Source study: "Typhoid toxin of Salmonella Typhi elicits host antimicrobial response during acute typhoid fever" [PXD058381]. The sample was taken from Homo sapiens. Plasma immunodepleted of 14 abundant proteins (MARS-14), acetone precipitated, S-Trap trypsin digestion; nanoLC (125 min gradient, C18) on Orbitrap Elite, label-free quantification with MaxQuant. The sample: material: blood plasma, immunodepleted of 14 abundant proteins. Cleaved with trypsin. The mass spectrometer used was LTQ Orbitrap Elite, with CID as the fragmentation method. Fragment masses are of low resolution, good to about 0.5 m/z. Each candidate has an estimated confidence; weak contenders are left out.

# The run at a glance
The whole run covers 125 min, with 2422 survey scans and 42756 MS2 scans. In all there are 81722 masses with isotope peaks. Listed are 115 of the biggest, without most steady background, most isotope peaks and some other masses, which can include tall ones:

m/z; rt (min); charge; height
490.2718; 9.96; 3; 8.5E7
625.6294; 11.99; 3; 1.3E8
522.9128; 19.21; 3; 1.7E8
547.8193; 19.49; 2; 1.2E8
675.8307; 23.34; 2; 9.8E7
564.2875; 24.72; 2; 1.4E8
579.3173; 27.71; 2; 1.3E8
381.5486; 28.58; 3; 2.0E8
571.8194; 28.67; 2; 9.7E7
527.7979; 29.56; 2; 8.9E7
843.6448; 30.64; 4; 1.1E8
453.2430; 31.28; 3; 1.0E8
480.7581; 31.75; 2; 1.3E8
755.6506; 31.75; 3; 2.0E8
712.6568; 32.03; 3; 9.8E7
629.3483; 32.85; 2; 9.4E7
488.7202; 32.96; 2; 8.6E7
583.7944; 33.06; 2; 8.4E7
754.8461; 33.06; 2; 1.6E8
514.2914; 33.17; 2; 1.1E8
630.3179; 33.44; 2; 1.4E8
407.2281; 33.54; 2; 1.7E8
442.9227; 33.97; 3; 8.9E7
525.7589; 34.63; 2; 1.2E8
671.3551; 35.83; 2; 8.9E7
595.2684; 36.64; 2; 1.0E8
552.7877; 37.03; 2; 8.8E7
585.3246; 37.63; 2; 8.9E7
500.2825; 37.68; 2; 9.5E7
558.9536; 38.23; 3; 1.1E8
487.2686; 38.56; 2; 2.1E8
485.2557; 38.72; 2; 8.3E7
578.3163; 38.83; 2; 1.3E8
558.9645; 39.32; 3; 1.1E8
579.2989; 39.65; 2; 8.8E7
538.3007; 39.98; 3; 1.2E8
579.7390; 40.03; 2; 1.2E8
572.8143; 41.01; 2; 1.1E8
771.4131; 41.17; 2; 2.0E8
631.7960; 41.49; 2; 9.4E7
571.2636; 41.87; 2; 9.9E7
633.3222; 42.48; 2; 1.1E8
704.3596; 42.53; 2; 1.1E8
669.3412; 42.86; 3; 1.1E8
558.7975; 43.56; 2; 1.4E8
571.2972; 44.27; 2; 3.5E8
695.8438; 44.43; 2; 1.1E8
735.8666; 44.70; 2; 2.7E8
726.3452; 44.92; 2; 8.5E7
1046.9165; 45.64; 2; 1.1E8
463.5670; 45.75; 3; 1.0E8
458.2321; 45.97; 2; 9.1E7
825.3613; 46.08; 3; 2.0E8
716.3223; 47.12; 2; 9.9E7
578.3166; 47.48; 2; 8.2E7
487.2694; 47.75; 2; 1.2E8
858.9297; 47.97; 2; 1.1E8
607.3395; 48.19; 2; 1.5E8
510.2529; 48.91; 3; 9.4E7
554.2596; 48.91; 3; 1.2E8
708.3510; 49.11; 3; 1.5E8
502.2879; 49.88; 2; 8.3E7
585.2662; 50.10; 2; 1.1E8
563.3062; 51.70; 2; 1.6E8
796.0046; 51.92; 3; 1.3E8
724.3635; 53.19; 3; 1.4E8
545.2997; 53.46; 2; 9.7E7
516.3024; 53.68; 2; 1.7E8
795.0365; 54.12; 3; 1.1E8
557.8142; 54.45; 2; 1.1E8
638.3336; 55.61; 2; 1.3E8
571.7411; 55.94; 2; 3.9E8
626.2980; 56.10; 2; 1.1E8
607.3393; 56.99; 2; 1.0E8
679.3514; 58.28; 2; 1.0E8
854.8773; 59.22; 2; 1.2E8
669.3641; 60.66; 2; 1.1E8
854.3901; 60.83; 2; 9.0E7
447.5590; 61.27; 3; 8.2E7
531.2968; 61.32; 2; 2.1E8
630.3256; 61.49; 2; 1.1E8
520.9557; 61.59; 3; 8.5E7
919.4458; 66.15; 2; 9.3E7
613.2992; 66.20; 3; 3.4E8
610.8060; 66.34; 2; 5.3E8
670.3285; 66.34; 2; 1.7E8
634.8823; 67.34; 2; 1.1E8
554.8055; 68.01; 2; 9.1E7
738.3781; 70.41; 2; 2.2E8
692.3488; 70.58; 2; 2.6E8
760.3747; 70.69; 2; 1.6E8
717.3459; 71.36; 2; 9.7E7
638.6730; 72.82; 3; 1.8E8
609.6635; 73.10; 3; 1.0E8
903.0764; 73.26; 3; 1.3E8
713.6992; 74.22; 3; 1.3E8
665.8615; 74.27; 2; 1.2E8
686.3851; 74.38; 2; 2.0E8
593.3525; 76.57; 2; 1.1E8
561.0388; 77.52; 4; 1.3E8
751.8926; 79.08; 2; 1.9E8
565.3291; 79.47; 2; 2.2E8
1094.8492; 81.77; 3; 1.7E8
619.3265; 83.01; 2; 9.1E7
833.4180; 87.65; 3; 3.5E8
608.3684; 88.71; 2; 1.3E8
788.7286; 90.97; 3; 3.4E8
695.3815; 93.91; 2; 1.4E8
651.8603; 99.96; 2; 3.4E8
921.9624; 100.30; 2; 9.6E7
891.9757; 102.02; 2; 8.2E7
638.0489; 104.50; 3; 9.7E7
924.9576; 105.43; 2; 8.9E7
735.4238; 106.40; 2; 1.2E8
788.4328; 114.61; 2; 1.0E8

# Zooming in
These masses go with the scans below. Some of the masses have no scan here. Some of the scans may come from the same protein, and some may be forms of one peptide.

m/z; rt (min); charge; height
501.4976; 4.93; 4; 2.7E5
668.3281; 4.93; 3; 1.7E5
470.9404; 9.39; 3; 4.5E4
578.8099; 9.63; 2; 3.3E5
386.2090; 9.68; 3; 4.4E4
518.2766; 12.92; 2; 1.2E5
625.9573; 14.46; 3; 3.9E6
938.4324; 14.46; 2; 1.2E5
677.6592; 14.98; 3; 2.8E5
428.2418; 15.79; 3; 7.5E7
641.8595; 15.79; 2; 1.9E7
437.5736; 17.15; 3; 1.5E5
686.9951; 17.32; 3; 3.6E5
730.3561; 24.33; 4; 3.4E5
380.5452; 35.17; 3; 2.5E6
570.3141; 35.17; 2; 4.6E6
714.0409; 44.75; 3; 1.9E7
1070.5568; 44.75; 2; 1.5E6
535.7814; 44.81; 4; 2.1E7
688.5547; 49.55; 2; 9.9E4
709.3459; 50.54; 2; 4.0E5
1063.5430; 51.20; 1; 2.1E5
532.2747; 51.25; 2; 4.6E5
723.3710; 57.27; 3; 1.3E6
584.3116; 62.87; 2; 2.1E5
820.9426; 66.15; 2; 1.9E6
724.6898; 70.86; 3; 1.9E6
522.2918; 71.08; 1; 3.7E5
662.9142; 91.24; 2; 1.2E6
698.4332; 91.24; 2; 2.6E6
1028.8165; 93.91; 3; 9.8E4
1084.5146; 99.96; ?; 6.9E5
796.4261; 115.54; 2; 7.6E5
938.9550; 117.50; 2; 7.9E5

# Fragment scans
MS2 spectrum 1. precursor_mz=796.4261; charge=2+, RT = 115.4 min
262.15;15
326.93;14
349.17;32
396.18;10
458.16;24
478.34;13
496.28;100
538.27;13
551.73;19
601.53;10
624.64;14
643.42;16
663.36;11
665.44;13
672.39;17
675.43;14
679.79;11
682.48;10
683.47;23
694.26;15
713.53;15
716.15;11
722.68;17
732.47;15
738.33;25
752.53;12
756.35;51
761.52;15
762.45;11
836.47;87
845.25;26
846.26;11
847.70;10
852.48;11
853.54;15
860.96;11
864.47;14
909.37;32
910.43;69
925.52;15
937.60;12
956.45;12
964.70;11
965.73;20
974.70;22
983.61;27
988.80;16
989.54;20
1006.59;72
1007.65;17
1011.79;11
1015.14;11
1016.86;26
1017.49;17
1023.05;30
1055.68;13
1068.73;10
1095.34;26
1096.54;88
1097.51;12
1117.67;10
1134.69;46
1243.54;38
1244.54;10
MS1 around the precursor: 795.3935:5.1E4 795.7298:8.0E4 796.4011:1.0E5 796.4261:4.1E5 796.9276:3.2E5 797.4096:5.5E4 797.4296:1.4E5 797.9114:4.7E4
Putative peptide: [Formyl]-TTNIQGINLLFSSR
Chance of being right: 0.90
Peak assignments: 262.15 = y2+, 349.17 = y3+, 458.16 = b4+, 478.34 = y4-H2O+, 496.28 = y4+, 624.64 = y11++, 643.42 = b6+, 738.33 = b7-H2O+, 756.35 = b7+, 836.47 = y7+, 852.48 = b8-H2O+, 983.61 = b9+, 989.54 = y9-NH3+, 1006.59 = y9+, 1007.65 = y9+ isotope, 1096.54 = b10+, 1097.51 = b10+ isotope, 1134.69 = y10+, 1243.54 = b11+, 1244.54 = b11+ isotope

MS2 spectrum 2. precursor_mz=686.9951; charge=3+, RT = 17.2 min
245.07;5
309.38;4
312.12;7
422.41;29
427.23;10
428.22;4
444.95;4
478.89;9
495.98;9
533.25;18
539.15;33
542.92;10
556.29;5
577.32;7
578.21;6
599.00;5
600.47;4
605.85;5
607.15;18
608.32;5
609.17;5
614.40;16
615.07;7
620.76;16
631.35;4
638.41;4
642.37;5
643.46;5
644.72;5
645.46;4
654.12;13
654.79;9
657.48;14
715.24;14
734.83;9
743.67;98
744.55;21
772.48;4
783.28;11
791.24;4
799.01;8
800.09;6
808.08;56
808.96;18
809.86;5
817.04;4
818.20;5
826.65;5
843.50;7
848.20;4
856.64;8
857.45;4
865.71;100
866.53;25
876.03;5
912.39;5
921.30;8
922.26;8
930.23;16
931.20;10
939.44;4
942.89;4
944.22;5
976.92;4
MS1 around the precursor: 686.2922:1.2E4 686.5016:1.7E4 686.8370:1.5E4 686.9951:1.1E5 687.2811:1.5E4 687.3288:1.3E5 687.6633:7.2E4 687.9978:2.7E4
Putative peptide: [Formyl]-ATEDEGSEQKIPEATNRR
Chance of being right: 0.75
Other contenders: AT[Formyl]EDEGSEQKIPEATNRR (prob. 0.05)
Same sequence; the site is what is uncertain.
Peak assignments under the best match: 312.12 = b3-H2O+, 422.41 = y7++, 427.23 = y3-H2O+ or b4-H2O+, 478.89 = y8++, 495.98 = y13+++, 539.15 = y14+++, 542.92 = y9++, 607.15 = y10++, 631.35 = b6+, 654.12 = y17+++, 657.48 = b12++, 715.24 = y12++, 743.67 = y13++, 808.08 = y14++ or b15++, 843.50 = y7+, 865.71 = y15++, 930.23 = y16++, 942.89 = b17++

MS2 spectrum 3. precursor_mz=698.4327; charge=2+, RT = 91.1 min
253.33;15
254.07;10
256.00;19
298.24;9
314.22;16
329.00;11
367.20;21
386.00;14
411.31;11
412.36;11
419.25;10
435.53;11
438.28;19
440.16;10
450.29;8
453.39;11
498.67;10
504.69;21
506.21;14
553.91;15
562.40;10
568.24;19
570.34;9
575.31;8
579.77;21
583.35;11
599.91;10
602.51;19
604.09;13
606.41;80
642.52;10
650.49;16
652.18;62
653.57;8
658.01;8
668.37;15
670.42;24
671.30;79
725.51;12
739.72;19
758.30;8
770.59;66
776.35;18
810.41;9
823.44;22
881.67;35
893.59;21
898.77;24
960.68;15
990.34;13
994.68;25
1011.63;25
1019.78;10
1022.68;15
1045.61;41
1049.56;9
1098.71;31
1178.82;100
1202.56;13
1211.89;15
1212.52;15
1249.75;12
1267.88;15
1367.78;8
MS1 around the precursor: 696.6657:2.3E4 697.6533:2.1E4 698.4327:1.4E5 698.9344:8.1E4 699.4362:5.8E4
Putative peptide: ALLSLQVPLKDAK
Chance of being right: 0.99
Peak assignments: 298.24 = b3+, 367.20 = b4-H2O+, 386.00 = y7++, 606.41 = y11++, 653.57 = y6-H2O+, 671.30 = y6+, 725.51 = b7+, 770.59 = y7+, 881.67 = y8-NH3+, 898.77 = y8+, 994.68 = y9-NH3+, 1011.63 = y9+, 1045.61 = b10-H2O+, 1098.71 = y10+, 1178.82 = b11+, 1211.89 = y11+, 1249.75 = b12+

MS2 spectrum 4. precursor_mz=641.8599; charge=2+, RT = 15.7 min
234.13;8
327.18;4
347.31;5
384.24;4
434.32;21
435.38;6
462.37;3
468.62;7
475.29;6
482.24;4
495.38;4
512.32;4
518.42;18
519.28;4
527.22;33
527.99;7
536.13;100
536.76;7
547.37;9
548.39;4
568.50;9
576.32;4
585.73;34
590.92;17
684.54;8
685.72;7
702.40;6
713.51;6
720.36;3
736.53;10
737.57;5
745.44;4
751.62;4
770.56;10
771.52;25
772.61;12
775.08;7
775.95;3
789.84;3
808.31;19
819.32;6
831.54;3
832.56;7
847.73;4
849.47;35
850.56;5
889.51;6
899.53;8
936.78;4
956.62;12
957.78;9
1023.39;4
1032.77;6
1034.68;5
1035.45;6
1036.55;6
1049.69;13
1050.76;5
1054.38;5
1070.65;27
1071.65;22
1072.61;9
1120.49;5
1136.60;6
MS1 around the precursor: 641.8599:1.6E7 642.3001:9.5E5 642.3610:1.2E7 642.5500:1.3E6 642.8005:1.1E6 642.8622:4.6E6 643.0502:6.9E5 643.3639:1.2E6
Putative peptide: LVNGQSHISLSK
Chance of being right: 0.99
Peak assignments: 234.13 = y2+, 327.18 = b3+, 347.31 = y3+, 384.24 = b4+, 434.32 = y4+, 435.38 = y4+ isotope, 495.38 = b5-NH3+, 512.32 = b5+, 536.13 = y10++, 547.37 = y5+, 548.39 = y5+ isotope, 585.73 = y11++, 684.54 = y6+, 736.53 = b7+, 737.57 = b7+ isotope, 771.52 = y7+, 772.61 = y7+ isotope, 831.54 = b8-H2O+, 832.56 = b8-NH3+, 849.47 = b8+, 850.56 = b8+ isotope, 899.53 = y8+, 956.62 = y9+, 957.78 = y9+ isotope, 1049.69 = b10+, 1050.76 = b10+ isotope, 1070.65 = y10+, 1071.65 = y10+ isotope, 1136.60 = b11+

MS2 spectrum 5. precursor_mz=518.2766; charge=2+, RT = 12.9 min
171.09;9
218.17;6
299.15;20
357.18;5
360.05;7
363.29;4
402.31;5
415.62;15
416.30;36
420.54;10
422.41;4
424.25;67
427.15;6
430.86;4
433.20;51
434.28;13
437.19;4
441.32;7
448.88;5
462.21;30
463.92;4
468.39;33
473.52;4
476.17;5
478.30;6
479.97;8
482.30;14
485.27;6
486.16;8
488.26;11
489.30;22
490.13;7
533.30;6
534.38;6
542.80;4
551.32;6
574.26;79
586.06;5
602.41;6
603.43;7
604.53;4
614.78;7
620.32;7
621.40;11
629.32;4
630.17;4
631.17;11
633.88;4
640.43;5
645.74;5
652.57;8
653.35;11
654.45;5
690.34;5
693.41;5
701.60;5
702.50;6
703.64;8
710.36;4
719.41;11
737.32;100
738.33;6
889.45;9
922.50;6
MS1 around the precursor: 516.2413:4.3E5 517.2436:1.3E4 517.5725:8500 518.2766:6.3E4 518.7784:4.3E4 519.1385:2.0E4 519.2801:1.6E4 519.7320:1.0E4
Putative peptide: LGQYASPTAK
Chance of being right: 0.99
Peak assignments: 171.09 = b2+, 218.17 = y2+, 299.15 = b3+, 416.30 = y4+, 424.25 = y8-H2O++, 433.20 = y8++, 462.21 = b4+, 485.27 = y5-H2O+, 486.16 = y5-NH3+, 533.30 = b5+, 574.26 = y6+, 620.32 = b6+, 719.41 = y7-H2O+, 737.32 = y7+, 738.33 = y7+ isotope, 889.45 = b9+, 922.50 = y9+

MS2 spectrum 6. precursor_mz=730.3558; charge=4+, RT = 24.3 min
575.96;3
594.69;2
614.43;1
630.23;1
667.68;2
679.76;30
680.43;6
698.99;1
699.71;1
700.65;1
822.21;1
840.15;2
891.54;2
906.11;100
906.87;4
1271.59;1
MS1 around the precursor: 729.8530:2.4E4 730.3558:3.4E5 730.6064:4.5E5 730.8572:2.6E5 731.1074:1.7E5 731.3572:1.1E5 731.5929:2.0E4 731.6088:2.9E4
Putative peptide: EDTC[Carbamidomethyl]EHKHAFELVSKDENSIIFAAK
Chance of being right: 0.60
Peak assignments: 906.11 = y16++

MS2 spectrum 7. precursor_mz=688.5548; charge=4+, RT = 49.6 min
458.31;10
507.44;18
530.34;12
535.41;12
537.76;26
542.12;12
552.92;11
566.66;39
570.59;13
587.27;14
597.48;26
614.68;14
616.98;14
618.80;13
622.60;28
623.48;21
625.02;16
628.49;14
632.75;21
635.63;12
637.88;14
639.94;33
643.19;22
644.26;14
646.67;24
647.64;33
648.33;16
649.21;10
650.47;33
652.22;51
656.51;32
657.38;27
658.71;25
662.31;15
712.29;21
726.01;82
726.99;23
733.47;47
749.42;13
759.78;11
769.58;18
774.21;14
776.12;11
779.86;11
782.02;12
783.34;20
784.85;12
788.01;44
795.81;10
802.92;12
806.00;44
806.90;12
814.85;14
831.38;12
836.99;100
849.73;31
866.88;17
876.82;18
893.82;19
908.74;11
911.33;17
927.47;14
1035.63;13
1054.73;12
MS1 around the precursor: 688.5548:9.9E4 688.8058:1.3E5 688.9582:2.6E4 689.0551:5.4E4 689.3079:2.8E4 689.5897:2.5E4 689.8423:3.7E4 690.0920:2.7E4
Putative peptide: ELFYKADGESC[Carbamidomethyl]SASMM[Oxidation]YQEGKFR as its M+1 isotope
Chance of being right: 0.75
Other contenders: ELFYKADGESC[Carbamidomethyl]SASM[Oxidation]MYQEGKFR as its M+1 isotope (prob. 0.20)
Same sequence; the site is what is uncertain.
Peak assignments under the best match: 507.44 = y4+, 566.66 = y14+++, 726.01 = y12++, 733.47 = y19+++, 788.01 = y20+++, 806.00 = y13++, 836.99 = y21+++, 849.73 = y14++, 927.47 = y7+, 1035.63 = y18++

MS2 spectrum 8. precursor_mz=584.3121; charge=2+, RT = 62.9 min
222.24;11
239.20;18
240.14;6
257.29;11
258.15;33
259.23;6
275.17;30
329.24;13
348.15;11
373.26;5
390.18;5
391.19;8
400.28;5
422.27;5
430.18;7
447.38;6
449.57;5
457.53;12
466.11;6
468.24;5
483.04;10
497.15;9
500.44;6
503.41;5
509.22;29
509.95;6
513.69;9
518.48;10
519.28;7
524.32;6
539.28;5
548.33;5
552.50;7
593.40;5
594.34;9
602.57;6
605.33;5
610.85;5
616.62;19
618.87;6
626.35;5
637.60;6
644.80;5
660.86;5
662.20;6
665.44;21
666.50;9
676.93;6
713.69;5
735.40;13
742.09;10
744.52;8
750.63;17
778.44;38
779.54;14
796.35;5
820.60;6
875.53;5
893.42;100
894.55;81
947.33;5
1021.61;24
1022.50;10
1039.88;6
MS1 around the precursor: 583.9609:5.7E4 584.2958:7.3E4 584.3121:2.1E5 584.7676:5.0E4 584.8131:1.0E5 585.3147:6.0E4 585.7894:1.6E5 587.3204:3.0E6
Putative peptide: [Formyl]-YRVFALDQK
Chance of being right: 0.80
Peak assignments: 258.15 = y2-NH3+, 275.17 = y2+, 348.15 = b2+, 373.26 = y3-NH3+, 390.18 = y3+, 430.18 = b3-NH3+, 503.41 = y4+, 594.34 = b4+, 665.44 = b5+, 666.50 = b5+ isotope, 778.44 = b6+, 779.54 = b6+ isotope, 820.60 = y7+, 875.53 = b7-H2O+, 893.42 = b7+, 1021.61 = b8+, 1022.50 = b8+ isotope

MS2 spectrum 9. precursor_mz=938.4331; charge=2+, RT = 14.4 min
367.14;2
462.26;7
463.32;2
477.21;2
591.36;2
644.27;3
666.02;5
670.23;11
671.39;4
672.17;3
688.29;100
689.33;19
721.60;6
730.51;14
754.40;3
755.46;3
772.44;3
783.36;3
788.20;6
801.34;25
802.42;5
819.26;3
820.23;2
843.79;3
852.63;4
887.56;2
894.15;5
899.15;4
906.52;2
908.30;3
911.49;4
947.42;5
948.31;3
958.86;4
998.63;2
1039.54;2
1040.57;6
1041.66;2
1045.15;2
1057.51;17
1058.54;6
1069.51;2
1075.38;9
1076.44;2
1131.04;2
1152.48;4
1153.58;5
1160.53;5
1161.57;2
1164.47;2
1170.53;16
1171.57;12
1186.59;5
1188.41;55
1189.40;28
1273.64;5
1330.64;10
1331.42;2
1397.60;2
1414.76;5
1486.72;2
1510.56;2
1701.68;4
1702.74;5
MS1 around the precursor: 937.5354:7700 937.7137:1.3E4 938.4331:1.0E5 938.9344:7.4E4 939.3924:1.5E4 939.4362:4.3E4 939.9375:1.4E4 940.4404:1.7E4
Putative peptide: ATEDEGSEQKIPEATN[Deamidated]R
Chance of being right: 0.90
Peak assignments: 462.26 = y4+, 463.32 = y4+ isotope, 591.36 = y5+, 666.02 = y12++, 670.23 = y6-H2O+, 671.39 = y6-H2O+ isotope, 688.29 = y6+, 689.33 = y6+ isotope, 730.51 = y13++, 783.36 = y7-H2O+, 801.34 = y7+, 802.42 = y7+ isotope, 819.26 = b8+, 911.49 = y8-H2O+, 947.42 = b9+, 948.31 = b9+ isotope, 1039.54 = y9-H2O+, 1040.57 = y9-NH3+, 1041.66 = y9-NH3+ isotope, 1057.51 = y9+, 1075.38 = b10+, 1076.44 = b10+ isotope, 1160.53 = a11+, 1170.53 = b11-H2O+, 1171.57 = b11-H2O+ isotope, 1186.59 = y10+, 1188.41 = b11+, 1189.40 = b11+ isotope, 1273.64 = y11+, 1330.64 = y12+, 1397.60 = b13-NH3+, 1701.68 = b16+, 1702.74 = b16+ isotope

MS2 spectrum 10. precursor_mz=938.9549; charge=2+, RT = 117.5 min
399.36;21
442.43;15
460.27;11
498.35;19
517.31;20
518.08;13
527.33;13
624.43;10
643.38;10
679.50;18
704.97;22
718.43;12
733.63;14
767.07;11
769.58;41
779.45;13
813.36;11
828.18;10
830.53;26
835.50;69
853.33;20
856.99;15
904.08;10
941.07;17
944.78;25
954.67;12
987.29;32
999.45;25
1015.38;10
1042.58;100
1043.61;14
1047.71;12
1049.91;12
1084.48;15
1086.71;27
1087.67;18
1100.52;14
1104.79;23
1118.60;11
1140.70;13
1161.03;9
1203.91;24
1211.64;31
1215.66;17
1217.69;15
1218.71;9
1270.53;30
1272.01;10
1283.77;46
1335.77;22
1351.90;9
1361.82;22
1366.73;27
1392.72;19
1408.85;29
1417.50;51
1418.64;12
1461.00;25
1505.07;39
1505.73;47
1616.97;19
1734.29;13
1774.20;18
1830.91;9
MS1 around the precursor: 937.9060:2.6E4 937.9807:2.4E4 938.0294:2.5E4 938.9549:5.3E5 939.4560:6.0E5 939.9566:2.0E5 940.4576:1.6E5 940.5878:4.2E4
Putative peptide: [Formyl]-EQLQDMGLVDLFSPEK
Chance of being right: 0.90
Peak assignments: 399.36 = b3+, 442.43 = y4-H2O+, 460.27 = y4+, 527.33 = b4+, 624.43 = b5-H2O+, 813.36 = b7-NH3+, 830.53 = b7+, 835.50 = y7+, 1042.58 = b9+, 1043.61 = b9+ isotope, 1047.71 = y9+, 1086.71 = y10-H2O+, 1087.67 = y10-H2O+ isotope, 1104.79 = y10+, 1140.70 = b10-NH3+, 1217.69 = y11-H2O+, 1218.71 = y11-H2O+ isotope, 1270.53 = b11+, 1417.50 = b12+, 1418.64 = b12+ isotope, 1505.07 = b13+

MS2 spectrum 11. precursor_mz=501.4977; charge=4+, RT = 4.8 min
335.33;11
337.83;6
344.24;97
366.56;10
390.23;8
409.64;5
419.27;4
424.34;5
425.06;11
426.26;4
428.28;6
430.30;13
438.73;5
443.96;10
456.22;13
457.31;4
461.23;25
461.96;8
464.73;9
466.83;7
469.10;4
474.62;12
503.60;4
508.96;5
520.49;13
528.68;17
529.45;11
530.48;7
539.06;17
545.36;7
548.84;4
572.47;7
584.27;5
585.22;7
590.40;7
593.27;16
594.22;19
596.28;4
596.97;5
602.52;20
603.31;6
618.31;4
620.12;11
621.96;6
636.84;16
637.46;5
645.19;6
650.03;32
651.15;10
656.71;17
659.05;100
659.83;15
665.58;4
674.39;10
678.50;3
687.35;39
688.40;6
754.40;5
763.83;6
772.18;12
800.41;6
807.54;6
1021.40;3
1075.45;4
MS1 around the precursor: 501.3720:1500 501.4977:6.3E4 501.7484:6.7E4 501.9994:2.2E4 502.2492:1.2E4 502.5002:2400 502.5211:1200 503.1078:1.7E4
Putative peptide: KATEDEGSEQKIPEATNR
Chance of being right: 0.99
Peak assignments: 344.24 = y6++, 366.56 = b7++, 390.23 = y3+, 425.06 = y11+++, 430.30 = b4+, 461.23 = y4+, 464.73 = y8++, 474.62 = b9++, 528.68 = y9++, 545.36 = b5+, 590.40 = y5+, 593.27 = y10++ or b11-H2O++, 602.52 = b11++, 636.84 = y11++, 650.03 = b12-H2O++, 659.05 = b12++, 665.58 = y12++, 674.39 = b6+, 687.35 = y6+, 688.40 = y6+ isotope, 772.18 = b14++, 807.54 = b15++, 1075.45 = b10+

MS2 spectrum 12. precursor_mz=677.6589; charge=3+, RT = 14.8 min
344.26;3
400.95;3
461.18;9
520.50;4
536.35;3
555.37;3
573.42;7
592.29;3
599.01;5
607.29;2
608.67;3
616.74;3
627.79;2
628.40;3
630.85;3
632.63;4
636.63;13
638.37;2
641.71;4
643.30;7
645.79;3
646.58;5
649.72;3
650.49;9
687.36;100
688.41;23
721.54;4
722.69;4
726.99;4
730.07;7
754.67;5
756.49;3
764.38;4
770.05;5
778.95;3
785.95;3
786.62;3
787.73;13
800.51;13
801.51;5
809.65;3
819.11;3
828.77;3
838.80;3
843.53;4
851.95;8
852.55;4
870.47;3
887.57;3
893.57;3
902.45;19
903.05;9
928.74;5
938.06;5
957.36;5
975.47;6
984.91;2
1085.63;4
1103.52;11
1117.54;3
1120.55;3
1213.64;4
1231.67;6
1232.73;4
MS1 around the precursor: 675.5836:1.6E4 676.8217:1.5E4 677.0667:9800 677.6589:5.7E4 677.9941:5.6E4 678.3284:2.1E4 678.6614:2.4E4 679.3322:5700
Relative to scan 11, this peptide measures about 27.99 Da heavier. The peaks in common include that scan's y4+, y6+ and y11++. Shifted by that mass, divided by the ion's charge: scan 11's b10+ to 1103.52, b14++ to 785.95.
Putative peptide: [Formyl]-KATEDEGSEQKIPEATNR
Chance of being right: 0.85
Peak assignments: 461.18 = y4+, 636.63 = y11++, 687.36 = y6+, 688.41 = y6+ isotope, 730.07 = y13++, 785.95 = b14++, 787.73 = y14++, 800.51 = y7+, 801.51 = y7+ isotope, 851.95 = y15++, 902.45 = y16++, 928.74 = y8+, 938.06 = y17++, 975.47 = b9+, 1103.52 = b10+, 1231.67 = b11+, 1232.73 = b11+ isotope

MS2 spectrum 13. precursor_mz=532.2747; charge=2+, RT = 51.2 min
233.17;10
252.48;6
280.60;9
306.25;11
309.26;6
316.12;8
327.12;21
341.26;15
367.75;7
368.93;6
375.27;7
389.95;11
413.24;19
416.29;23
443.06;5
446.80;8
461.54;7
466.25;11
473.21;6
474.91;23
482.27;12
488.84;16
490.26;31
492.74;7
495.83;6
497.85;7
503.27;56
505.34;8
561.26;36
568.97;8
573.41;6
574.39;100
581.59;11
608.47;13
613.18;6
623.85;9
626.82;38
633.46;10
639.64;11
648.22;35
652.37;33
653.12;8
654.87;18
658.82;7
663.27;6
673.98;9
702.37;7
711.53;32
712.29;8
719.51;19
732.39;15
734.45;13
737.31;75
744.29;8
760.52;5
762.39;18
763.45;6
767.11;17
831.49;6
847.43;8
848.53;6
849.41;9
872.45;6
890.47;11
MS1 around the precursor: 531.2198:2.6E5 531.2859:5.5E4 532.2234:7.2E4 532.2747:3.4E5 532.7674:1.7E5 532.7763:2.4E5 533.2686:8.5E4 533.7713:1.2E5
Relative to scan 5, this peptide measures about 28.00 Da heavier. Shared peaks include scan 5's y4+, y6+ and y7+. Shifted by that mass: that scan's b3+ to 327.12, b4+ to 490.26, b5+ to 561.26, b6+ to 648.22.
Putative peptide: [Formyl]-LGQYASPTAK
Chance of being right: 0.90
Peak assignments: 309.26 = b3-H2O+, 327.12 = b3+, 416.29 = y4+, 473.21 = b4-NH3+, 490.26 = b4+, 503.27 = y5+, 561.26 = b5+, 574.39 = y6+, 648.22 = b6+, 737.31 = y7+, 847.43 = y8-H2O+

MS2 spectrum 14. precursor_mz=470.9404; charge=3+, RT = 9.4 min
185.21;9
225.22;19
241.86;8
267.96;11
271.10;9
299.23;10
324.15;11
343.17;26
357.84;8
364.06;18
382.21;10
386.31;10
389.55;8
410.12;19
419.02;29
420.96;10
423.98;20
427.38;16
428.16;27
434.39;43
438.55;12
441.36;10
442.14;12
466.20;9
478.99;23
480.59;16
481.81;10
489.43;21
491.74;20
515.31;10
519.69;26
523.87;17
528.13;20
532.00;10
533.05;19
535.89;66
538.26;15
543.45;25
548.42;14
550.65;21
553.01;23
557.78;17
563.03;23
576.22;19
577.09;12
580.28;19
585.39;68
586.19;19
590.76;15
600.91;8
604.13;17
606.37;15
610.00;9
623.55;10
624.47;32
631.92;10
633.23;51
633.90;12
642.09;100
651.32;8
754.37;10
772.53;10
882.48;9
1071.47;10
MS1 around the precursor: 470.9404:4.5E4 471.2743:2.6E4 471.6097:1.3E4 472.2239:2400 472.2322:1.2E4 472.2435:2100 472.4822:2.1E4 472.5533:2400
Against scan 4, this peptide measures about 128.09 Da heavier. Shared peaks include scan 4's y4+, y10++ and y11++.
Putative peptide: KLVNGQSHISLSK
Chance of being right: 0.99
Peak assignments: 386.31 = y7++, 434.39 = y4+, 478.99 = y9++, 489.43 = b9++, 533.05 = b10++, 535.89 = y10++, 585.39 = y11++, 633.23 = b12++, 642.09 = y12++

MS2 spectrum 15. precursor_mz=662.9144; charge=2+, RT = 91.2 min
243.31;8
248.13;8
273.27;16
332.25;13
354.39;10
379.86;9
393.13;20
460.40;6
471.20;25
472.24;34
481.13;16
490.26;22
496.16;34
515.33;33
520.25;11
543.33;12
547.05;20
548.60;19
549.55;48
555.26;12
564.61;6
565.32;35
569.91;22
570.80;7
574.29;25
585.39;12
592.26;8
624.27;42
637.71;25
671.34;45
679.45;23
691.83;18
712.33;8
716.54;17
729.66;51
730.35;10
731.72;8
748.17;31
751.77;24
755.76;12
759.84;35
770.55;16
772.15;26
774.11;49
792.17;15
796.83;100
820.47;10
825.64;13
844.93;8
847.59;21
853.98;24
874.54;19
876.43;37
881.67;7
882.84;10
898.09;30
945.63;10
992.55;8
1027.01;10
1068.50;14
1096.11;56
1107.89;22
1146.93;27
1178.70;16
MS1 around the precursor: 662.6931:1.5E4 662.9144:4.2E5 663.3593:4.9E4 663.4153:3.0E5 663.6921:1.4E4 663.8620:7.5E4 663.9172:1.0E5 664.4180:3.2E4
Against scan 3, the neutral mass is about 71.04 Da lighter. The two peak together, so the shorter may have broken off the longer in the ion source. The peaks in common include scan 3's y6+ and y7+. Shifted by that mass: that scan's b12+ to 1178.70 (b11+ here).
Putative peptide: LLSLQVPLKDAK
Chance of being right: 0.99
Peak assignments: 555.26 = b5+, 574.29 = y5+, 671.34 = y6+, 770.55 = y7+, 847.59 = b8-NH3+, 881.67 = y8-NH3+, 992.55 = b9+, 1178.70 = b11+

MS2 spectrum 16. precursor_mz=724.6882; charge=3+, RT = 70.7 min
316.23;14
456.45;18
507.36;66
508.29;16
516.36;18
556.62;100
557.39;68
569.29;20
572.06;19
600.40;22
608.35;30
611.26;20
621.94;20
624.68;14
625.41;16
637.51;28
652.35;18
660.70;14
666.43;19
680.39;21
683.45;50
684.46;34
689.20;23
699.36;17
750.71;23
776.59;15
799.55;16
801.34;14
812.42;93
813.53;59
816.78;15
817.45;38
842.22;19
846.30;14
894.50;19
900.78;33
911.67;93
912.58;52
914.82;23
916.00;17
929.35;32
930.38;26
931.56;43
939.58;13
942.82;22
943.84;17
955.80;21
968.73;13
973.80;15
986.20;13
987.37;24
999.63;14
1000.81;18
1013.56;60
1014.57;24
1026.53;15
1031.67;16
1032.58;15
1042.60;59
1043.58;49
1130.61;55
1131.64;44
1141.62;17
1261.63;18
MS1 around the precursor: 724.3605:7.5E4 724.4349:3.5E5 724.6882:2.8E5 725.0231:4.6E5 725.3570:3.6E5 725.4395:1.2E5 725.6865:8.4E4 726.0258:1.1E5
Putative peptide: not identified

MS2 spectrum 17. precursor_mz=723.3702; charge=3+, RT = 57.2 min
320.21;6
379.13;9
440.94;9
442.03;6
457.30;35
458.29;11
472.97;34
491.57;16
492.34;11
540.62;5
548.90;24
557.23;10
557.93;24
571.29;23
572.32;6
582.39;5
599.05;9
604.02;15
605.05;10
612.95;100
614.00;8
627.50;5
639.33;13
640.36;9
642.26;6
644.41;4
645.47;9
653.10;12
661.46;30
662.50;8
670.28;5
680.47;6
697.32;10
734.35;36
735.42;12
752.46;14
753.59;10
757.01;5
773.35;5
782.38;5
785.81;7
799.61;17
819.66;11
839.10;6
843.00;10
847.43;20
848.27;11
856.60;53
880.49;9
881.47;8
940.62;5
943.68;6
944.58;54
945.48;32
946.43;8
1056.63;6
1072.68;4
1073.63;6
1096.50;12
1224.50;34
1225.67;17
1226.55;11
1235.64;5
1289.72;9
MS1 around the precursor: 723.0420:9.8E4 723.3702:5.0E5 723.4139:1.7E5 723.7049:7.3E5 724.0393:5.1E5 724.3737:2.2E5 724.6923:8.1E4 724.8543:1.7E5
Putative peptide: [Formyl]-RGHLFLQTDQPIYNPGQR
Chance of being right: 0.80
Peak assignments: 320.21 = b5++, 379.13 = b3+, 440.94 = b7++, 457.30 = y4+, 458.29 = y4+ isotope, 472.97 = y8++, 491.57 = b8++, 548.90 = b9++, 571.29 = y5+, 572.32 = y5+ isotope, 604.02 = b10-H2O++ or b15+++, 612.95 = b10++, 639.33 = b5+, 661.46 = b11++, 734.35 = y6+, 752.46 = b6+, 799.61 = b13++, 839.10 = y14++, 847.43 = y7+, 848.27 = y7+ isotope, 856.60 = b14++, 880.49 = b7+, 944.58 = y8+, 945.48 = y8+ isotope, 1072.68 = y9+, 1096.50 = b9+, 1224.50 = b10+, 1225.67 = b10+ isotope

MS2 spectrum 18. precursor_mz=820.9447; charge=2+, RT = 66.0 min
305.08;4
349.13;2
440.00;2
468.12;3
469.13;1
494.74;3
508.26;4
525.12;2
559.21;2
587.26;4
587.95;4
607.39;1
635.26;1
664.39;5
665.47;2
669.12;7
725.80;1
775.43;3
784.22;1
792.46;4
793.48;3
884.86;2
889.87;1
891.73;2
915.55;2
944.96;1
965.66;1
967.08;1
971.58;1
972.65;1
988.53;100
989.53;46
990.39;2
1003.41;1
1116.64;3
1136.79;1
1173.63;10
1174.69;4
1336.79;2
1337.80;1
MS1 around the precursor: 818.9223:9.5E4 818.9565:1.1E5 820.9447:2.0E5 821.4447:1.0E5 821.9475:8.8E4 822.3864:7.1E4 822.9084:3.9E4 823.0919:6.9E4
Putative peptide: [Formyl]-YIYGKPVQGVAYVR
Chance of being right: 0.85
Peak assignments: 305.08 = b2+, 468.12 = b3+, 469.13 = b3+ isotope, 494.74 = y9++, 508.26 = y4+, 525.12 = b4+, 587.26 = y11++, 635.26 = b5-H2O+, 664.39 = y6+, 665.47 = y6+ isotope, 669.12 = y12++, 775.43 = y7-NH3+, 792.46 = y7+, 793.48 = y7+ isotope, 988.53 = y9+, 989.53 = y9+ isotope, 1173.63 = y11+, 1174.69 = y11+ isotope, 1336.79 = y12+, 1337.80 = y12+ isotope

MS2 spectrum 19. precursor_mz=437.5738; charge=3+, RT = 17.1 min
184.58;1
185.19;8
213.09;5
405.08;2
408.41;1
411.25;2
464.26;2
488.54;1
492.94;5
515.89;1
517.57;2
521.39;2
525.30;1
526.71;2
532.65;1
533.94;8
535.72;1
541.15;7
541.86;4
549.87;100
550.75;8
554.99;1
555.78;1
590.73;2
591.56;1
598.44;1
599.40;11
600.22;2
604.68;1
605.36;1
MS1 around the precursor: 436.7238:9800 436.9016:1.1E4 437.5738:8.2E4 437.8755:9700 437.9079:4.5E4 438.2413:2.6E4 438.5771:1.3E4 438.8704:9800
Putative peptide: LVNGQS[Formyl]HISLSK
Chance of being right: 0.15
Other contenders: LVNGQSHISLS[Formyl]K (prob. 0.15)
Same sequence; the site is what is uncertain.
Peak assignments under the best match: 185.19 = a2+, 213.09 = b2+, 492.94 = y9++, 549.87 = y10++, 599.40 = y11++

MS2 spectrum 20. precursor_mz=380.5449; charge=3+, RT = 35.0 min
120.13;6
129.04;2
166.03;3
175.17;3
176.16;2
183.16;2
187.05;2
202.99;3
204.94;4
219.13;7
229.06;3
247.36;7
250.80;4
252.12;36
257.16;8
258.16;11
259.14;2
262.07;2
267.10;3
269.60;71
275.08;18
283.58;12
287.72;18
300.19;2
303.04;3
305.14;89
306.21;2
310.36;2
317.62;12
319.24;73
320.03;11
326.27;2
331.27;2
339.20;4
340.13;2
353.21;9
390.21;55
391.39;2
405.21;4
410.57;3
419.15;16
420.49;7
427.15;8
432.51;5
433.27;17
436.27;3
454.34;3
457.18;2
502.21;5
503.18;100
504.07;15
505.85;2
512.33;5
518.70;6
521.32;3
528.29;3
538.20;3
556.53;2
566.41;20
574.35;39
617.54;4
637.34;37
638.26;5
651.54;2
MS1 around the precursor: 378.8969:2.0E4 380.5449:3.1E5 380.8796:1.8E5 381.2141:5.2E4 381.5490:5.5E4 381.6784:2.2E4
Putative peptide: YRVFALDQK
Chance of being right: 0.99
Peak assignments: 120.13 = immonium F, 252.12 = y4++, 258.16 = y2-NH3+, 275.08 = y2+, 283.58 = b4++, 287.72 = y5++, 319.24 = b5++, 390.21 = y3+, 391.39 = y3+ isotope, 419.15 = b3+, 433.27 = b7++, 503.18 = y4+, 504.07 = y4+ isotope, 566.41 = b4+, 574.35 = y5+, 637.34 = b5+, 638.26 = b5+ isotope

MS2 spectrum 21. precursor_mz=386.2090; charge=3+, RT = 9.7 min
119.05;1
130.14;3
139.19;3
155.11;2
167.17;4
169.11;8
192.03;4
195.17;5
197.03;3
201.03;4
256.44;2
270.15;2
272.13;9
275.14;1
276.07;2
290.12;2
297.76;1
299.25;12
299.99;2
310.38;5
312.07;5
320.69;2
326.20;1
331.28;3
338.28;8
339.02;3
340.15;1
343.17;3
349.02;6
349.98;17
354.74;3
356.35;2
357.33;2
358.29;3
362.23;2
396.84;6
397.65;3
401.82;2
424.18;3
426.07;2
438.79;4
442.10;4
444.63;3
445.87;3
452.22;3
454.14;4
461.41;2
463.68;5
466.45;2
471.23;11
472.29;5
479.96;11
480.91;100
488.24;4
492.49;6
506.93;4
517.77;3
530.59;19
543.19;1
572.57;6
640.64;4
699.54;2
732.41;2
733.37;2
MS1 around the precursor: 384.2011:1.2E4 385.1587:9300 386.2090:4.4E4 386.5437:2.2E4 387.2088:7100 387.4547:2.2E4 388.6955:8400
Putative peptide: PVDIC[Carbamidomethyl]TAKPR
Chance of being right: 0.99
Peak assignments: 169.11 = a2+, 197.03 = b2+, 272.13 = y2+, 312.07 = b3+, 471.23 = y4+, 480.91 = y8++, 530.59 = y9++, 732.41 = y6+

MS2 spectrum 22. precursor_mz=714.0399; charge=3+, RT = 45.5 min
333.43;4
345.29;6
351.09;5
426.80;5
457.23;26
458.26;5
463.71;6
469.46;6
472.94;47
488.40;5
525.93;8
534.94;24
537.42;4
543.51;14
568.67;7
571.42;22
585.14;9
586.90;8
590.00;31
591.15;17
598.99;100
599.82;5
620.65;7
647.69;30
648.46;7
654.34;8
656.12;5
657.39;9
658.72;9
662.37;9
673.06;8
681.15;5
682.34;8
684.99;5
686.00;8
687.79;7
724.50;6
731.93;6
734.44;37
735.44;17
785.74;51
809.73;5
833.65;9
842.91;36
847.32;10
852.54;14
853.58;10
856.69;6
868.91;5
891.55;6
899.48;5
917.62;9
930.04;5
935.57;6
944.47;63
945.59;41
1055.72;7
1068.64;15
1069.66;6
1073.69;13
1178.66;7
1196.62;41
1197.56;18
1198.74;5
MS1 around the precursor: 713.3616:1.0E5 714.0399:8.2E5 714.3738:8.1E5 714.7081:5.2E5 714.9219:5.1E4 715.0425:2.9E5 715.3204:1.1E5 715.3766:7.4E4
Putative peptide: RGHLFLQTDQPIYNPGQR
Chance of being right: 0.99
Peak assignments: 351.09 = b3+, 426.80 = b7++, 457.23 = y4+, 458.26 = y4+ isotope, 472.94 = y8++, 534.94 = b9++, 571.42 = y5+, 590.00 = b10-H2O++, 598.99 = b10++, 647.69 = b11++, 662.37 = y17+++, 724.50 = b6+, 734.44 = y6+, 735.44 = y6+ isotope, 785.74 = b13++, 833.65 = b14-H2O++, 842.91 = b14++, 847.32 = y7+, 852.54 = b7+, 853.58 = b7+ isotope, 935.57 = b8-H2O+, 944.47 = y8+, 945.59 = y8+ isotope, 1068.64 = b9+, 1069.66 = b9+ isotope, 1178.66 = b10-H2O+, 1196.62 = b10+, 1197.56 = b10+ isotope

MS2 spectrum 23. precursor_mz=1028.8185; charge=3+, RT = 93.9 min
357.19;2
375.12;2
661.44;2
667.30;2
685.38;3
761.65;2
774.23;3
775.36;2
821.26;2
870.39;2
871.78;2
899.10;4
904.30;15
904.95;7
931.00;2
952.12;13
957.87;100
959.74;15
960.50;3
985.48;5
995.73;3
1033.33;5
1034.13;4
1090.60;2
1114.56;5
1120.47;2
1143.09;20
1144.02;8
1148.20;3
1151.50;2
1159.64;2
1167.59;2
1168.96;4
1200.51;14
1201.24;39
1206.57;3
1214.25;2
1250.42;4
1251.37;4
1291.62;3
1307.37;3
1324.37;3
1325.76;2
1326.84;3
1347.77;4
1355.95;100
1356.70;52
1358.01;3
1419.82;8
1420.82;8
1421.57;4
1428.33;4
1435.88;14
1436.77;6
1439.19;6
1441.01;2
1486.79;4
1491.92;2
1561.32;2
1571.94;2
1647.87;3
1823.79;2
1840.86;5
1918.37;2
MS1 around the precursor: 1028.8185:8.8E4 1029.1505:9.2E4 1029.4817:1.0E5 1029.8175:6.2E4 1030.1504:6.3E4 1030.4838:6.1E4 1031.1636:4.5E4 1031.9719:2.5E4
Putative peptide: ITC[Carbamidomethyl]PNVDGYFPSSVKPTITWYMGC[Carbamidomethyl]YK
Chance of being right: 0.99
Peak assignments: 357.19 = b3-H2O+, 375.12 = b3+, 685.38 = b6+, 904.30 = y23+++, 957.87 = y24+++, 959.74 = y16++, 1033.33 = y17++, 1114.56 = y18++, 1143.09 = y19++, 1167.59 = b10+, 1200.51 = y20++, 1250.42 = y21++, 1307.37 = y22++, 1355.95 = y23++, 1419.82 = y11+, 1435.88 = y24++, 1647.87 = b15-H2O+

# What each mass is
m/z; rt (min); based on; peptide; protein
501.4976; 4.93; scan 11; KATEDEGSEQKIPEATNR; SERPINC1
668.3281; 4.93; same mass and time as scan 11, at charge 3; KATEDEGSEQKIPEATNR; SERPINC1
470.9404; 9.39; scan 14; KLVNGQSHISLSK; C4A (or a close relative)
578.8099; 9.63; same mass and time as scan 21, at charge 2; PVDIC[Carbamidomethyl]TAKPR; SERPINC1
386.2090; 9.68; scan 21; PVDIC[Carbamidomethyl]TAKPR; SERPINC1
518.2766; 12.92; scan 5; LGQYASPTAK; C4A (or a close relative)
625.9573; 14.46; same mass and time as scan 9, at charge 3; ATEDEGSEQKIPEATN[Deamidated]R; SERPINC1
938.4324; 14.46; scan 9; ATEDEGSEQKIPEATN[Deamidated]R; SERPINC1
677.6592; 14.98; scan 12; [Formyl]-KATEDEGSEQKIPEATNR; SERPINC1
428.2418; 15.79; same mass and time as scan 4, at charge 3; LVNGQSHISLSK; C4A (or a close relative)
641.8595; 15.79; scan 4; LVNGQSHISLSK; C4A (or a close relative)
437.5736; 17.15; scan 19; LVNGQS[Formyl]HISLSK (only a guess); C4A (or a close relative), if the peptide is right
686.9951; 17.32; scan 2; [Formyl]-ATEDEGSEQKIPEATNRR (site uncertain); SERPINC1
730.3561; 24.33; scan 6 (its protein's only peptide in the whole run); EDTC[Carbamidomethyl]EHKHAFELVSKDENSIIFAAK (uncertain); SOS2, if the peptide is right (rests on one peptide)
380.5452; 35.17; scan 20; YRVFALDQK; C4A (or a close relative)
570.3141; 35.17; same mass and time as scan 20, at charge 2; YRVFALDQK; C4A (or a close relative)
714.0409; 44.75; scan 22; RGHLFLQTDQPIYNPGQR; C4A (or a close relative)
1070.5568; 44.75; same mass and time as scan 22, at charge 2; RGHLFLQTDQPIYNPGQR; C4A (or a close relative)
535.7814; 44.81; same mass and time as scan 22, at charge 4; RGHLFLQTDQPIYNPGQR; C4A (or a close relative)
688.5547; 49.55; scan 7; ELFYKADGESC[Carbamidomethyl]SASMM[Oxidation]YQEGKFR as its M+1 isotope (site uncertain); SERPINC1
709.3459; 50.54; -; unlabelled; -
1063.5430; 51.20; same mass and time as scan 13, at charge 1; [Formyl]-LGQYASPTAK; C4A (or a close relative)
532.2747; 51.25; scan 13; [Formyl]-LGQYASPTAK; C4A (or a close relative)
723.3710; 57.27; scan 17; [Formyl]-RGHLFLQTDQPIYNPGQR (uncertain); C4A (or a close relative), if the peptide is right
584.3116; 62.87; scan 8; [Formyl]-YRVFALDQK (uncertain); C4A (or a close relative), if the peptide is right
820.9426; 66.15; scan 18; [Formyl]-YIYGKPVQGVAYVR; C4A (or a close relative)
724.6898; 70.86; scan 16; unlabelled; -
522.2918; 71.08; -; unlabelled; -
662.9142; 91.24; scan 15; LLSLQVPLKDAK; C4A (or a close relative)
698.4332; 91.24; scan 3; ALLSLQVPLKDAK; C4A (or a close relative)
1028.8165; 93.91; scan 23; ITC[Carbamidomethyl]PNVDGYFPSSVKPTITWYMGC[Carbamidomethyl]YK; IL1RAP
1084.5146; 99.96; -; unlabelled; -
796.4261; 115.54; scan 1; [Formyl]-TTNIQGINLLFSSR; C4A (or a close relative)
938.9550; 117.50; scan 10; [Formyl]-EQLQDMGLVDLFSPEK; SERPINC1

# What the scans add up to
- Scans 1, 3, 4, 5, 13, 14, 15, 18, 20 and 22: 9 peptides of Complement C4-A (C4A, P0C0L4). These scans cover residues 83-95, 124-155, 158-166, 270-283, 304-316 and 691-700 of its 1744 residues. Each could also come from a close relative. Scans 8, 17 and 19 may belong here too.
- Scans 2, 7, 9, 10, 11, 12 and 21: 6 peptides of Antithrombin-III (SERPINC1, P01008). These scans cover residues 36-45, 61-79, 269-291 and 365-380 of its 464 residues.